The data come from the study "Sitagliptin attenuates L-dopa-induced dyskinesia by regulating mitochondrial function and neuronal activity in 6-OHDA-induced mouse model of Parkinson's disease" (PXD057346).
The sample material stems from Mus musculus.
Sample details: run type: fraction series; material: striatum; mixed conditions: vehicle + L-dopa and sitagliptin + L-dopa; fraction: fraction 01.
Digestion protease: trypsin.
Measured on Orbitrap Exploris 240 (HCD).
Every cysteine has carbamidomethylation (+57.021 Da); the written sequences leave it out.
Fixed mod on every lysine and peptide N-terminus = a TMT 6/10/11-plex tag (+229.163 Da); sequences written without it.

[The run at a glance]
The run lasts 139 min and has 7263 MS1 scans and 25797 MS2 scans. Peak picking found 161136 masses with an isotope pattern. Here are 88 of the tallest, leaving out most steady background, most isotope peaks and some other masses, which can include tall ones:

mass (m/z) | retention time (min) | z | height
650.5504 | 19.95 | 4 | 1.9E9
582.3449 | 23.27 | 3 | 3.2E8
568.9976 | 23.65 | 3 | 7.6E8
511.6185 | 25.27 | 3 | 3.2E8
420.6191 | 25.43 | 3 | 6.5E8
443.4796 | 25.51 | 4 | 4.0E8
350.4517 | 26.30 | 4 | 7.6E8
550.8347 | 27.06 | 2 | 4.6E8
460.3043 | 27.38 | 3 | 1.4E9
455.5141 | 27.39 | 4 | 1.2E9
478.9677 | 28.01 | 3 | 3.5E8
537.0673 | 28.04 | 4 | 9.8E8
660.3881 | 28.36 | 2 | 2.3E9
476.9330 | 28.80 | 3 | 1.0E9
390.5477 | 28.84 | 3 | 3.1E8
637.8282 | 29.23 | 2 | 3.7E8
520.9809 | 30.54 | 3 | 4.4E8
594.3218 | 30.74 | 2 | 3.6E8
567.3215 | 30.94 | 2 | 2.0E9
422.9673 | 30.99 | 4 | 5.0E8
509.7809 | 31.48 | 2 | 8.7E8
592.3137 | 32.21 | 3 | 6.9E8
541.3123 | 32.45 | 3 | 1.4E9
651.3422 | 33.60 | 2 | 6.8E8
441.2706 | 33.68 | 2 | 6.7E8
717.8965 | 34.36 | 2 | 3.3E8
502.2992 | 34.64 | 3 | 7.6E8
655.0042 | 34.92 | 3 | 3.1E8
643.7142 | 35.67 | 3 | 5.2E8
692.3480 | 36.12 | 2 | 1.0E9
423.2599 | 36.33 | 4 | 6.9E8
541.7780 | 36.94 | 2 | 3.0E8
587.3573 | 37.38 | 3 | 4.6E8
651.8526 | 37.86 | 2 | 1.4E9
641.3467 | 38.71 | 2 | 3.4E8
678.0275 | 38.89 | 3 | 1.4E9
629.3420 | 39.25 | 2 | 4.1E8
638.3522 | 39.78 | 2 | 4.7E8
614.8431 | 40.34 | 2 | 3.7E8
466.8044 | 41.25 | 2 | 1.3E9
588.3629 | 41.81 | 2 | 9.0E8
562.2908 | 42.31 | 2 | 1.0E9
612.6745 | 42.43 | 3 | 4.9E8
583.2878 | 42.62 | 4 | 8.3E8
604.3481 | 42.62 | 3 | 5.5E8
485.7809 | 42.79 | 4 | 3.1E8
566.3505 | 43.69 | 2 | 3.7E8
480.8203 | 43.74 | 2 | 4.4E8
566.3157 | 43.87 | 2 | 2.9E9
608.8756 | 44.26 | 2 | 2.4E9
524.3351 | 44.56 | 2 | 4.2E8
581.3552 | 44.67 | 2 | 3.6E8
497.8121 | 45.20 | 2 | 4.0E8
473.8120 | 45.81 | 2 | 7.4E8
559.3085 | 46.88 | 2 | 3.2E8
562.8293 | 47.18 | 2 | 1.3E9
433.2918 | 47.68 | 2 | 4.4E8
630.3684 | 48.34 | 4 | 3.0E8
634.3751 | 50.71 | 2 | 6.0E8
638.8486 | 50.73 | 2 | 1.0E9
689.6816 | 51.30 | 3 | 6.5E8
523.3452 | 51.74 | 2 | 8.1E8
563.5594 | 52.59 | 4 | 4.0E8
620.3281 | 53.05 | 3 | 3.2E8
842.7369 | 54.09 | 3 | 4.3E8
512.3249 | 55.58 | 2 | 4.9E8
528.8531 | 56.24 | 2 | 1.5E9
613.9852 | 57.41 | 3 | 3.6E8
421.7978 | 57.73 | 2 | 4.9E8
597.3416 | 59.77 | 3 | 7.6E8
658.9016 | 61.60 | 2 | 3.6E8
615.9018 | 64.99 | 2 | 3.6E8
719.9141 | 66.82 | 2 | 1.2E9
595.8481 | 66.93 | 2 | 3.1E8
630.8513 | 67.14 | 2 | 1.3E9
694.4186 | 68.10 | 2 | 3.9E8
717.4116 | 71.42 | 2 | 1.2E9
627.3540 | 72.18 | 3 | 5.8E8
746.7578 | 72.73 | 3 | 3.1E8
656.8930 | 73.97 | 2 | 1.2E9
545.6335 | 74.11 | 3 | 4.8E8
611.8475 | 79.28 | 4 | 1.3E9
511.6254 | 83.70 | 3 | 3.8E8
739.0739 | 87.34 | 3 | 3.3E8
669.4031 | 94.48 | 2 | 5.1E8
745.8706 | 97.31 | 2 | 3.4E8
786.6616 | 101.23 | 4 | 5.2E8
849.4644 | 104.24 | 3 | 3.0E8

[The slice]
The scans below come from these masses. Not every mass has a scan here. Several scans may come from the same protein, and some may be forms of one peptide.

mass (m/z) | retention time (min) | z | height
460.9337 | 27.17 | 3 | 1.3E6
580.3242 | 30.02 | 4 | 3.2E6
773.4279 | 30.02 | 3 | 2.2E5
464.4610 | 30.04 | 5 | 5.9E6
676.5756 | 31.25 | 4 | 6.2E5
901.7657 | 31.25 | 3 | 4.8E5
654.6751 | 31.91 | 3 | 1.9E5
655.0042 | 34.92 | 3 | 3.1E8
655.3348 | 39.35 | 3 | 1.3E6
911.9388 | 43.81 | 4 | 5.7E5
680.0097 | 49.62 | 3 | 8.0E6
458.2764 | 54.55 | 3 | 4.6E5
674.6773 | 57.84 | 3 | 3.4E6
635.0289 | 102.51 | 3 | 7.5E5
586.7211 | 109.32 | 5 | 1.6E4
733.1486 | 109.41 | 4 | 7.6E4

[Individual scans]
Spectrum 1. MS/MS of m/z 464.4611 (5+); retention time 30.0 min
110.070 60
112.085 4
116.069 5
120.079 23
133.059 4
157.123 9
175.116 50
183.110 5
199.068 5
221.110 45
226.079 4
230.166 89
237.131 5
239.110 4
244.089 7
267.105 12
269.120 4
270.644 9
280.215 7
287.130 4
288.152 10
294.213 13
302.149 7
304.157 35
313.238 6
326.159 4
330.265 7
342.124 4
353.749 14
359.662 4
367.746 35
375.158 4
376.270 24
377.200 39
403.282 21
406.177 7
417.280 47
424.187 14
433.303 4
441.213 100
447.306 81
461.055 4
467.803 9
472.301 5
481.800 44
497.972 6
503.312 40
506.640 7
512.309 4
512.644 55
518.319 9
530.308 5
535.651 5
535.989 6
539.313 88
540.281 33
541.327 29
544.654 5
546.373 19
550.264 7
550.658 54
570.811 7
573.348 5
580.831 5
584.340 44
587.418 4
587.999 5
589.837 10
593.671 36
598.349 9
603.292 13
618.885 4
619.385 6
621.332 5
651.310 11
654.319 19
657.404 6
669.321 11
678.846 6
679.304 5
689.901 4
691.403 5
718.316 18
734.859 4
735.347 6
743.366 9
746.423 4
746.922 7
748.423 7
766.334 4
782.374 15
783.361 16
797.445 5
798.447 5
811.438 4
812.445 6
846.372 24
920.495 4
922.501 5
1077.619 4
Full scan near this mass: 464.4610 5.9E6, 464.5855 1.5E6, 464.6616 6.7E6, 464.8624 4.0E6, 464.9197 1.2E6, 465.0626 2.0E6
Proposed peptides:
1) KFVEDTKNEVHER: near certain, 99%
From: Carbonyl reductase [NADPH] 3 (Cbr3, Q8K354)
Matched peaks:
110.070	immonium H
112.085	immonium R-NH3
120.079	immonium F
175.116	y1
221.110	y3++
226.079	internal NE-H2O
230.166	intact tag
237.131	internal VH
239.110	internal HE-CO
244.089	internal NE
267.105	internal HE
270.644	y4++
287.130	y2-NH3
294.213	b1++
304.157	y2
326.159	y5-H2O++
367.746	b2++
417.280	b3++
424.187	y3-NH3
441.213	y3
461.055	parent-NH3^5
472.301	internal KN
481.800	b4++
512.644	b7+++
530.308	b5-H2O++
539.313	b5++
540.281	y4
550.658	b8+++
570.811	y7++
573.348	internal TKN
580.831	b6-H2O++
587.418	b1
589.837	b6++
593.671	b9+++
621.332	y8++
651.310	y5-H2O
669.321	y5
678.846	y9++
734.859	y10-NH3++
743.366	y10++
766.334	y6-NH3
783.361	y6
1077.619	b5

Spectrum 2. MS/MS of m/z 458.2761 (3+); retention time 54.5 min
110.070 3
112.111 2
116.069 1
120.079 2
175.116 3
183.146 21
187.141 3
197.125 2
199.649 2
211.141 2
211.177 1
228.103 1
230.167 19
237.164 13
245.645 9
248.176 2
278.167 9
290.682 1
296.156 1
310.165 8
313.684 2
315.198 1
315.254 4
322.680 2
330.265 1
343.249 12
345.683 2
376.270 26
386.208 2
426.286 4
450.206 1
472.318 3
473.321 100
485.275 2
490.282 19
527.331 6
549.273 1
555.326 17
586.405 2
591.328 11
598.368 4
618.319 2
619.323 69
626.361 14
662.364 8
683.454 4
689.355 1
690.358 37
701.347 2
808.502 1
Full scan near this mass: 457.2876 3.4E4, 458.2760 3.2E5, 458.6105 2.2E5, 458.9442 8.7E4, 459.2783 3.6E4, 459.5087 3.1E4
Proposed peptides:
1) IM[Oxidation]EAPIPK: near certain, 99%
From: High mobility group nucleosome-binding domain-containing protein 5 (Hmgn5, Q9JL35)
Matched peaks:
183.146	internal PI-CO
211.141	internal PI
230.167	intact tag
237.164	y2++
315.254	a1
343.249	b1
376.270	y1
426.286	b2-CH4SO
473.321	y2
490.282	b2
555.326	b3-CH4SO
586.405	y3
591.328	a3
619.323	b3
626.361	b4-CH4SO
662.364	a4
683.454	y4
690.358	b4

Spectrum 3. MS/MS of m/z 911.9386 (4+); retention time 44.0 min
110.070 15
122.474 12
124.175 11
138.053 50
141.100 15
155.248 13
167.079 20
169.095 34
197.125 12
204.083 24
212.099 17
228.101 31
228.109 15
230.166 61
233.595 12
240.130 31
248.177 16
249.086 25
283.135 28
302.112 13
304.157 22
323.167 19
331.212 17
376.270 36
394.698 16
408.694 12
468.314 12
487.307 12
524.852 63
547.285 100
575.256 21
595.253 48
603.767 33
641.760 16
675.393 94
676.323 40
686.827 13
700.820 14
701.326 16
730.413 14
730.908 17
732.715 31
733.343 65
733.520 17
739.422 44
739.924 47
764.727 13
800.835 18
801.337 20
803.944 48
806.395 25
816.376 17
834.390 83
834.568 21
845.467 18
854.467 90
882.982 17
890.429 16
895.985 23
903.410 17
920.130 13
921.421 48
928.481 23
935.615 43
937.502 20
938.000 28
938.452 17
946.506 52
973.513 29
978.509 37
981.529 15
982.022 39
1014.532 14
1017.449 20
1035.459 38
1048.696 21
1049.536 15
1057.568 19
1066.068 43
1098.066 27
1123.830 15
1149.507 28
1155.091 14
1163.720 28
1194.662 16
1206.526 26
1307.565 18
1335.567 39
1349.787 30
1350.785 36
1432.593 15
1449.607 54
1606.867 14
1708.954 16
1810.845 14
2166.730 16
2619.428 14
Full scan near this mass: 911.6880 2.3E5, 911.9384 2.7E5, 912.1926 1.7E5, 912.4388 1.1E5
Proposed peptides:
1) TTDEGTSNNGENPAATM[Oxidation]TEQGEDITTKK isolated at M+1: near certain, 99%
From: Peptidyl-prolyl cis-trans isomerase FKBP5 (Fkbp5, Q64378)
Matched peaks:
141.100	internal PA-CO
169.095	internal PA
212.099	internal NP
230.166	intact tag
240.130	internal PAA
249.086	internal TM[Oxidation]
283.135	internal NPA
331.212	b1
376.270	y1
468.314	y4++
524.852	y5++
547.285	b3
675.393	y8++
676.323	b4
730.413	y9-H2O++
730.908	y9-NH3++
733.343	b5
733.520	y2
739.422	y9++
739.924	y9++ isotope
803.944	y10++
806.395	a6
816.376	b6-H2O
834.390	b6
834.568	y3
845.467	y11-H2O++
854.467	y11++
903.410	b7-H2O
921.421	b7
935.615	y4
946.506	y13-CH4SO++
978.509	y13++
1017.449	b8-H2O
1035.459	b8
1048.696	y5
1049.536	y15++
1066.068	y16-CH4SO++
1098.066	y16++
1149.507	b9
1155.091	y17++
1163.720	y6
1206.526	b10
1307.565	a11
1335.567	b11
1349.787	y8
1350.785	y8 isotope
1432.593	b12-NH3
1449.607	b12
1606.867	y10

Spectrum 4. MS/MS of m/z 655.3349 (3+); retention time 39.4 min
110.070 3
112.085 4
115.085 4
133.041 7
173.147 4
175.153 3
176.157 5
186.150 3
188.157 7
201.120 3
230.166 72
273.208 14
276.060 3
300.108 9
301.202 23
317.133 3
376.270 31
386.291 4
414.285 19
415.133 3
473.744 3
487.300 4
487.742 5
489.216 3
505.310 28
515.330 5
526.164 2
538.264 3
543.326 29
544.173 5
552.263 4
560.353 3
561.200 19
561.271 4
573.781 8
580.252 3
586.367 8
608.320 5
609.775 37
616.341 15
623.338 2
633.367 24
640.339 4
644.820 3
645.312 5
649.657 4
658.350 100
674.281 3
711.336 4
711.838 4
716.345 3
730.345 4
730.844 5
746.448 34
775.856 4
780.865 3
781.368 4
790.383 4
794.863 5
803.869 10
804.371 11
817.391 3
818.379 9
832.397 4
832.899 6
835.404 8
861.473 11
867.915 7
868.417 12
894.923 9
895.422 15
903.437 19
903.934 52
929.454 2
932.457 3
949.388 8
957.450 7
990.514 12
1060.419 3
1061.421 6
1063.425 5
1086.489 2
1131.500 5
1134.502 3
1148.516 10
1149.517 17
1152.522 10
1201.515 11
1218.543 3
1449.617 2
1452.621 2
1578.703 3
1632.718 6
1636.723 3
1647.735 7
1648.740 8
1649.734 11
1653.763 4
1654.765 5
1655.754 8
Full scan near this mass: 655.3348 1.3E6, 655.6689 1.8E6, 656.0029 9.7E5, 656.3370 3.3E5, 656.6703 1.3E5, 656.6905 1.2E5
Proposed peptides:
1) ALEN[Deamidated]CREDLQEK: near certain, 99%
From: Carbonyl reductase [NADPH] 3 (Cbr3, Q8K354)
Matched peaks:
112.085	immonium R-NH3
133.041	immonium C(cam)
230.166	intact tag
273.208	a1
276.060	internal N[Deamidated]C
301.202	b1
317.133	internal CR
376.270	y1
386.291	a2
414.285	b2
487.300	y2-H2O
487.742	b6++
505.310	y2
515.330	a3
543.326	b3
552.263	b7++
561.200	internal EN[Deamidated]CR
609.775	b8++
616.341	y3-NH3
633.367	y3
640.339	b4-H2O
644.820	y8-H2O++
645.312	y8-NH3++
649.657	parent-NH3+++
658.350	b4
711.336	y9++
711.838	y9++ isotope
730.345	b10++
730.844	b10++ isotope
746.448	y4
775.856	y10++
790.383	a5
794.863	b11++
818.379	b5
832.397	y11++
832.899	y11++ isotope
861.473	y5
957.450	b6-NH3
990.514	y6
1086.489	b7-NH3
1201.515	b8-NH3
1218.543	b8

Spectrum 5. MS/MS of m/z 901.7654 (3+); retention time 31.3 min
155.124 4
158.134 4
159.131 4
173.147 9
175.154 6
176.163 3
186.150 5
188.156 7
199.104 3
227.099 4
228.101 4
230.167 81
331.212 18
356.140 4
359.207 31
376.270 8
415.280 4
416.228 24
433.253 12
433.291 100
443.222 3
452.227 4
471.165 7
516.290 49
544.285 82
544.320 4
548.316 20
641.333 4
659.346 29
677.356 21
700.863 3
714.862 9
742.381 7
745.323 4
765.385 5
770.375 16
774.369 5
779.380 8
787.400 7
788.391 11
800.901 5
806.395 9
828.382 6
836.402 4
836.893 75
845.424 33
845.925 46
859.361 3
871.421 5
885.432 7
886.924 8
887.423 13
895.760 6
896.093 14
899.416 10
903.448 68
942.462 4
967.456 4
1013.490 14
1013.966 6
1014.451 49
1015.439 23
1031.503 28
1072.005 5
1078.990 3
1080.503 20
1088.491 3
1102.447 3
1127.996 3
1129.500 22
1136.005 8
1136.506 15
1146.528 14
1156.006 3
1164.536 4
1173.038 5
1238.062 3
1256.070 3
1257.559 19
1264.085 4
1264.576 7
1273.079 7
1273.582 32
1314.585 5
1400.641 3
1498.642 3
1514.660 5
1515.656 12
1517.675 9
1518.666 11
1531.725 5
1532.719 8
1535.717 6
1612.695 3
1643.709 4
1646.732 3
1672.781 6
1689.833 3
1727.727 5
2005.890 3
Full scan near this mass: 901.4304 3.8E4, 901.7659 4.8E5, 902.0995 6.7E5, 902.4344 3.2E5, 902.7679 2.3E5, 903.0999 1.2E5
Proposed peptides:
1) EGQPEEDGKEDQPEEDGK: near certain, 99%
From: High mobility group nucleosome-binding domain-containing protein 5 (Hmgn5, Q9JL35)
Matched peaks:
199.104	internal PE-CO
227.099	internal PE
230.167	intact tag
331.212	a1
356.140	internal PEE
359.207	b1
376.270	y1
415.280	y2-H2O
416.228	b2
433.291	y2
443.222	y6-H2O++
452.227	y6++
471.165	internal PEED
516.290	a3
544.285	b3
544.320	internal GKE
548.316	y3
641.333	b4
659.346	y4-H2O
677.356	y4
714.862	b9++
742.381	a5
770.375	b5
779.380	b10++
788.391	y5-H2O
806.395	y5
828.382	b11-NH3++
836.893	b11++
845.424	y11++
845.925	y11++ isotope
871.421	a6
885.432	y6-H2O
895.760	parent-H2O+++
896.093	parent-NH3+++
899.416	b6
903.448	y6
967.456	y13++
1013.490	y7-H2O
1013.966	b14++
1014.451	b7
1031.503	y7
1080.503	y15++
1129.500	y8-NH3
1136.005	b16++
1136.506	b16++ isotope
1146.528	y8
1156.006	b17-NH3++
1164.536	y17-NH3++
1173.038	y17++
1257.559	y9-H2O
1672.781	b11
1689.833	y11

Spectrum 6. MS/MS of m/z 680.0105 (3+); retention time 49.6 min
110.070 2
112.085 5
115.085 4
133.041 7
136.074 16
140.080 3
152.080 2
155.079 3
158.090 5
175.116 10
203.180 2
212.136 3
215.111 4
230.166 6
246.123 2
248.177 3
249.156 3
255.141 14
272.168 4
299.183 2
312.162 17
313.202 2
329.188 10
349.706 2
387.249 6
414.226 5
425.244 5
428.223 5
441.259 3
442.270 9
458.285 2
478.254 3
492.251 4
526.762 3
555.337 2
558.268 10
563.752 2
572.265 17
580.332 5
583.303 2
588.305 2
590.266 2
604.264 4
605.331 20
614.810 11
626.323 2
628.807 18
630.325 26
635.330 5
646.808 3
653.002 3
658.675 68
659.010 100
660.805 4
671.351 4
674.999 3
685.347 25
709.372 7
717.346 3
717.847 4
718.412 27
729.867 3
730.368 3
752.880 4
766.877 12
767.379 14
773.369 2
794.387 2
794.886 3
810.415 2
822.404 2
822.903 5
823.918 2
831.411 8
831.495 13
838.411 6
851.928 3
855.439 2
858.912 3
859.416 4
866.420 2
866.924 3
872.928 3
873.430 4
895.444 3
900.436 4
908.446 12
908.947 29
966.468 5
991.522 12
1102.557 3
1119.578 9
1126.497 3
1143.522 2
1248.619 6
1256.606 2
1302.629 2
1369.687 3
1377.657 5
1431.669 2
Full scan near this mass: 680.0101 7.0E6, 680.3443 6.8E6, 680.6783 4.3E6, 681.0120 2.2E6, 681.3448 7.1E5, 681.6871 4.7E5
Proposed peptides:
1) M[Oxidation]QREEQCILYLGPR: near certain, 99%
From: Peptidyl-prolyl cis-trans isomerase FKBP5 (Fkbp5, Q64378)
Matched peaks:
112.085	immonium R-NH3
133.041	immonium C(cam)
136.074	immonium Y
158.090	y1-NH3
175.116	y1
230.166	intact tag
255.141	y2-NH3
272.168	y2
312.162	y3-NH3
329.188	y3
425.244	y4-NH3
441.259	b2-CH4SO
442.270	y4
588.305	y5-NH3
604.264	b7++
605.331	y5
658.675	parent-CH4SO+++
659.010	parent-CH4SO+++ isotope
660.805	b8++
717.346	b9++
717.847	b9++ isotope
718.412	y6
767.379	y12++
773.369	b4-NH3
822.404	y13-H2O++
822.903	y13-NH3++
831.411	y13++
831.495	y7
855.439	b5-CH4SO
991.522	y8
1102.557	y9-NH3
1119.578	y9
1143.522	b7-CH4SO
1248.619	y10
1256.606	b8-CH4SO
1369.687	b9-CH4SO
1377.657	y11

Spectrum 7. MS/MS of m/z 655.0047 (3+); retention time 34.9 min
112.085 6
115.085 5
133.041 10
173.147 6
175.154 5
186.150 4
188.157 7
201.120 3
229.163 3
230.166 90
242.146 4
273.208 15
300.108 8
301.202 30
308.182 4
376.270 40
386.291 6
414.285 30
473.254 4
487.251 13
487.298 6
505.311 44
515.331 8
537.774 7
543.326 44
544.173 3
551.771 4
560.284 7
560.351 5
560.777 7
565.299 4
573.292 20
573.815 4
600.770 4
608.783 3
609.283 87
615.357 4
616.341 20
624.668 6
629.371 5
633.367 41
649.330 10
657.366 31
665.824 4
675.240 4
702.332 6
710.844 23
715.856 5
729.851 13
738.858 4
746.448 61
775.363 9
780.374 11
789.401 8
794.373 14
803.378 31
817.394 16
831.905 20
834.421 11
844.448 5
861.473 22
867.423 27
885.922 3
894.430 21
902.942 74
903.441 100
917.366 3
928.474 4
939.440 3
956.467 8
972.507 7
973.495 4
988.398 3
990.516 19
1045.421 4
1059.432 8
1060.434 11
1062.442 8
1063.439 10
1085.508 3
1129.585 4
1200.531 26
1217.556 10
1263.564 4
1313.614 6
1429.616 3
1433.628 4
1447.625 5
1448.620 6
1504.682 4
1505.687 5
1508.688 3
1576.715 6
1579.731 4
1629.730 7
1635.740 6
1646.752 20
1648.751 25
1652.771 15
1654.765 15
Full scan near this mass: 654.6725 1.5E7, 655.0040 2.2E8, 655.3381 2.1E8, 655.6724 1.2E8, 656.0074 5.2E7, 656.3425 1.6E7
Relative to scan 4, the neutral mass is about 0.99 Da lighter. The peaks in common include that scan's b2, b3, y1, y2, y3, y4, y5 and y6. Shifted by that mass, divided by the ion's charge: that scan's b4 to 657.366, b5 to 817.394, b6++ to 487.251, b7++ to 551.771, b8 to 1217.556.
Proposed peptides:
1) ALENCREDLQEK: near certain, 99%
From: Carbonyl reductase [NADPH] 3 (Cbr3, Q8K354)
Matched peaks:
112.085	immonium R-NH3
133.041	immonium C(cam)
230.166	intact tag
242.146	internal LQ
273.208	a1
301.202	b1
308.182	y3-H2O++
376.270	y1
386.291	a2
414.285	b2
487.251	b6++
487.298	y2-H2O
505.311	y2
515.331	a3
543.326	b3
551.771	b7++
565.299	y7-NH3++
573.815	y7++
600.770	b8-NH3++
609.283	b8++
615.357	y3-H2O
616.341	y3-NH3
629.371	a4
633.367	y3
649.330	parent-NH3+++
657.366	b4
665.824	b9++
702.332	y9-NH3++
710.844	y9++
729.851	b10++
746.448	y4
775.363	y10++
789.401	a5
794.373	b11++
817.394	b5
831.905	y11++
844.448	y5-NH3
861.473	y5
956.467	b6-NH3
972.507	y6-H2O
973.495	b6
990.516	y6
1085.508	b7-NH3
1129.585	y7-NH3
1200.531	b8-NH3
1217.556	b8
1313.614	b9-NH3

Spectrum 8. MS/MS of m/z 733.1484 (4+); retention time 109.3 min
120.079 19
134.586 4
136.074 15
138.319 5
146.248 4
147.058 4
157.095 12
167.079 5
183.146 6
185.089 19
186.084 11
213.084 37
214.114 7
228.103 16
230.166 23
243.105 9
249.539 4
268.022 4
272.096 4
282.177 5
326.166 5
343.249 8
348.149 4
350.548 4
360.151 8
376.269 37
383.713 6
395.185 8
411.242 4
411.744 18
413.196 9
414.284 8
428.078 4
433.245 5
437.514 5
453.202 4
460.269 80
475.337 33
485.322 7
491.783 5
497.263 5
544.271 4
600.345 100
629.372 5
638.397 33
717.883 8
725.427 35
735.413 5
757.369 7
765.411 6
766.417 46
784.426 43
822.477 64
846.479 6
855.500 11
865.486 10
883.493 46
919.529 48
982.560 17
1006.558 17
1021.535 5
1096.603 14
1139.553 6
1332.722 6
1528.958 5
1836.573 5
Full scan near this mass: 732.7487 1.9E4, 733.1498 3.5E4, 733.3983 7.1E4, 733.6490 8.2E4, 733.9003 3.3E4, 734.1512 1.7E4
Proposed peptides:
1) LAADPSVVNLGQGFPDISPPSYVK: near certain, 99%
From: Kynurenine--oxoglutarate transaminase 3 (Kyat3, Q71RI9)
Matched peaks:
120.079	immonium F
136.074	immonium Y
157.095	internal PS-CO
167.079	internal PS-H2O
185.089	internal PS
186.084	internal GQ
213.084	internal DP
214.114	internal VN
230.166	intact tag
243.105	internal GQG
326.166	internal PDI
343.249	b1
348.149	internal PSY
360.151	internal FPD
376.269	y1
411.744	y5++
413.196	internal PDIS
414.284	b2
460.269	y6++
475.337	y2
485.322	b3
497.263	internal PSVVN
544.271	internal PPSYV
600.345	b4
638.397	y3
725.427	y4
766.417	b6-H2O
784.426	b6
822.477	y5
855.500	a7
865.486	b7-H2O
883.493	b7
919.529	y6
982.560	b8
1006.558	y7
1096.603	b9

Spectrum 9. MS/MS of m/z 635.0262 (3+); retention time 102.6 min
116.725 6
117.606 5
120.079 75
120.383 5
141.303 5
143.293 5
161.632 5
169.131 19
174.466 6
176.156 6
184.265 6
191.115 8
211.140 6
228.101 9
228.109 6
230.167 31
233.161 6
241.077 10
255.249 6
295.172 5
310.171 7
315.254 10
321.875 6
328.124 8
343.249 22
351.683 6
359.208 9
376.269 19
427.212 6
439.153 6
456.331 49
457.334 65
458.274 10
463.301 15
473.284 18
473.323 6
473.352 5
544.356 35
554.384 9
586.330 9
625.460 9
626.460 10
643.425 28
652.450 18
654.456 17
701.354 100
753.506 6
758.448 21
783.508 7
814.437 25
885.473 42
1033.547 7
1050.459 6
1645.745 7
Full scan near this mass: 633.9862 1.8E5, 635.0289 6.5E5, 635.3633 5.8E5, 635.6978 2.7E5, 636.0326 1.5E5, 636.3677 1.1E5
Proposed peptides: unknown

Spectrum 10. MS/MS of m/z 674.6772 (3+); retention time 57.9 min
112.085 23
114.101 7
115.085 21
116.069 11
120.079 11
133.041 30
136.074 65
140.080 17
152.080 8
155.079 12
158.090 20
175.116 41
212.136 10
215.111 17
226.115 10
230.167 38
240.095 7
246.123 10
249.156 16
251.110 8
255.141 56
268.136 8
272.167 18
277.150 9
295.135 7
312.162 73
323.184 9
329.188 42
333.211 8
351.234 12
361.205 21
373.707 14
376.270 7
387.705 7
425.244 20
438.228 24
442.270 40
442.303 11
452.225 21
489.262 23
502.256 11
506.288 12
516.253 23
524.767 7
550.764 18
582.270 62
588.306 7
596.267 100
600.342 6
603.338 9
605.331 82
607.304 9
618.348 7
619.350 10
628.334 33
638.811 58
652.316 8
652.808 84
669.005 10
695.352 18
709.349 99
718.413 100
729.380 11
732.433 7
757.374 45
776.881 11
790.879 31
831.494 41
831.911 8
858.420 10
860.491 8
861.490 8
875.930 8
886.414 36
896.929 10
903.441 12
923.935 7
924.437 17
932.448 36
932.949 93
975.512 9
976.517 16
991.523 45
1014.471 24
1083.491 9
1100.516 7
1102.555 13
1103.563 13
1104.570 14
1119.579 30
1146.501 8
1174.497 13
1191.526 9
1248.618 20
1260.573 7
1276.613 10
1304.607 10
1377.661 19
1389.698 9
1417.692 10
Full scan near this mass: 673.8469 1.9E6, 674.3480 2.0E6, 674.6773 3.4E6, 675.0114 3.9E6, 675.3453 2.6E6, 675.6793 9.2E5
Against scan 6, this peptide measures about 16.00 Da lighter. Shared peaks include that scan's y4, y5, y6, y7, y8, y9, y10 and y11. Shifted by that mass, divided by the ion's charge: scan 6's b7++ to 596.267, b8++ to 652.808, b9++ to 709.349.
Proposed peptides:
1) MQREEQCILYLGPR: near certain, 99%
From: Peptidyl-prolyl cis-trans isomerase FKBP5 (Fkbp5, Q64378)
Matched peaks:
112.085	immonium R-NH3
133.041	immonium C(cam)
136.074	immonium Y
155.079	internal GP
158.090	y1-NH3
175.116	y1
230.167	intact tag
249.156	internal LY-CO
255.141	y2-NH3
272.167	y2
277.150	internal LY
312.162	y3-NH3
323.184	b3++
329.188	y3
333.211	a1
361.205	b1
387.705	b4++
425.244	y4-NH3
442.270	y4
452.225	b5++
489.262	b2
516.253	b6++
588.306	y5-NH3
596.267	b7++
605.331	y5
628.334	b3-NH3
652.808	b8++
669.005	parent-NH3+++
709.349	b9++
718.413	y6
757.374	b4-NH3
790.879	b10++
831.494	y7
875.930	b12++
886.414	b5-NH3
903.441	b5
991.523	y8
1014.471	b6-NH3
1102.555	y9-NH3
1103.563	y9-NH3 isotope
1104.570	y9-NH3 2nd isotope
1119.579	y9
1174.497	b7-NH3
1191.526	b7
1248.618	y10
1276.613	a8
1304.607	b8
1377.661	y11
1389.698	a9
1417.692	b9

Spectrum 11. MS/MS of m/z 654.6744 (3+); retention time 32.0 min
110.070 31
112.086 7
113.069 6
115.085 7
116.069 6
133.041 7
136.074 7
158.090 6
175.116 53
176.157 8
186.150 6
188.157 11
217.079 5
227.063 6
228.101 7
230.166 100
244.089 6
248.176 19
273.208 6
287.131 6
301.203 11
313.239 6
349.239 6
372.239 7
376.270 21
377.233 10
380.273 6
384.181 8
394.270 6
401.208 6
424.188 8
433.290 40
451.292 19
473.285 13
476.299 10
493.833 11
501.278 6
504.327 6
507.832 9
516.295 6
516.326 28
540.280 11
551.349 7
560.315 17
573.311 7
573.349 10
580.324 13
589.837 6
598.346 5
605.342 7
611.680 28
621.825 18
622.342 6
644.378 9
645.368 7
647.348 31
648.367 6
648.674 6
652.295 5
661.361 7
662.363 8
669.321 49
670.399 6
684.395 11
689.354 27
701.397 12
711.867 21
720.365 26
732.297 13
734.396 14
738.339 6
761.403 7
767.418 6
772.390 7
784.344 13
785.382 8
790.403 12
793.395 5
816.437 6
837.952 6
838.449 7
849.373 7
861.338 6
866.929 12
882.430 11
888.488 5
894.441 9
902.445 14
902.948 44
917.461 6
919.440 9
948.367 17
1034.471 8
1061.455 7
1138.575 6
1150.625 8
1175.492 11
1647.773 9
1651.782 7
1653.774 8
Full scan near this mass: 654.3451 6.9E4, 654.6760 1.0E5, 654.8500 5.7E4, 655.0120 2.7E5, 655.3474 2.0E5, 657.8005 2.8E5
Against scan 1, this peptide measures about 356.27 Da lighter. Shared peaks include scan 1's y1, y4 and y5.
Proposed peptides:
1) FVEDTKN[Deamidated]EVHER: near certain, 99%
From: Carbonyl reductase [NADPH] 3 (Cbr3, Q8K354)
Matched peaks:
110.070	immonium H
112.086	immonium R-NH3
158.090	y1-NH3
175.116	y1
230.166	intact tag
287.131	y2-NH3
349.239	a1
377.233	b1
424.188	y3-NH3
476.299	b2
540.280	y4
589.837	b6++
605.342	b3
621.825	y8++
647.348	b7++
648.674	parent-H2O+++
652.295	y5-NH3
669.321	y5
689.354	internal DTKN[Deamidated]
701.397	internal KN[Deamidated]EV
711.867	b8++
720.365	b4
761.403	b9++
784.344	y6
793.395	y11++

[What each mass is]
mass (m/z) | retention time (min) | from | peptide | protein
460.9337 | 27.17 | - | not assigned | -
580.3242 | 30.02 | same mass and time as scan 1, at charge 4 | KFVEDTKNEVHER | Cbr3
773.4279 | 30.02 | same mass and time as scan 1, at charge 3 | KFVEDTKNEVHER | Cbr3
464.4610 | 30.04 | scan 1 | KFVEDTKNEVHER | Cbr3
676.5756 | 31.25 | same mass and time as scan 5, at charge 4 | EGQPEEDGKEDQPEEDGK | Hmgn5
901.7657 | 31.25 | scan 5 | EGQPEEDGKEDQPEEDGK | Hmgn5
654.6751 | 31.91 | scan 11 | FVEDTKN[Deamidated]EVHER | Cbr3
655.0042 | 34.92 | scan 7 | ALENCREDLQEK | Cbr3
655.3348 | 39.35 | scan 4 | ALEN[Deamidated]CREDLQEK | Cbr3
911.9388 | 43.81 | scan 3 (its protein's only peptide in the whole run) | TTDEGTSNNGENPAATM[Oxidation]TEQGEDITTKK isolated at M+1 | Fkbp5 (rests on one peptide)
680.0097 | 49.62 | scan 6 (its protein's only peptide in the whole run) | M[Oxidation]QREEQCILYLGPR | Fkbp5 (rests on one peptide)
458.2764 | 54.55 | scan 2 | IM[Oxidation]EAPIPK | Hmgn5
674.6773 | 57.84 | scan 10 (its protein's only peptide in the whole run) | MQREEQCILYLGPR | Fkbp5 (rests on one peptide)
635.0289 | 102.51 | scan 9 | not assigned | -
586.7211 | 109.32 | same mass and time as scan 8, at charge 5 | LAADPSVVNLGQGFPDISPPSYVK | Kyat3
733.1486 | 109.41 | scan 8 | LAADPSVVNLGQGFPDISPPSYVK | Kyat3

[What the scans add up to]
- Scans 1, 4, 7 and 11: 3 peptides of Carbonyl reductase [NADPH] 3 (Cbr3, Q8K354). These scans cover residues 146-157 and 174-186 of its 277 residues.
- Scans 2 and 5: 2 peptides of High mobility group nucleosome-binding domain-containing protein 5 (Hmgn5, Q9JL35). These scans cover residues 84-91 and 309-326 of its 406 residues.
- Scans 3, 6 and 10: 2 peptides of Peptidyl-prolyl cis-trans isomerase FKBP5 (Fkbp5, Q64378). These scans cover residues 2-29 and 209-222 of its 456 residues.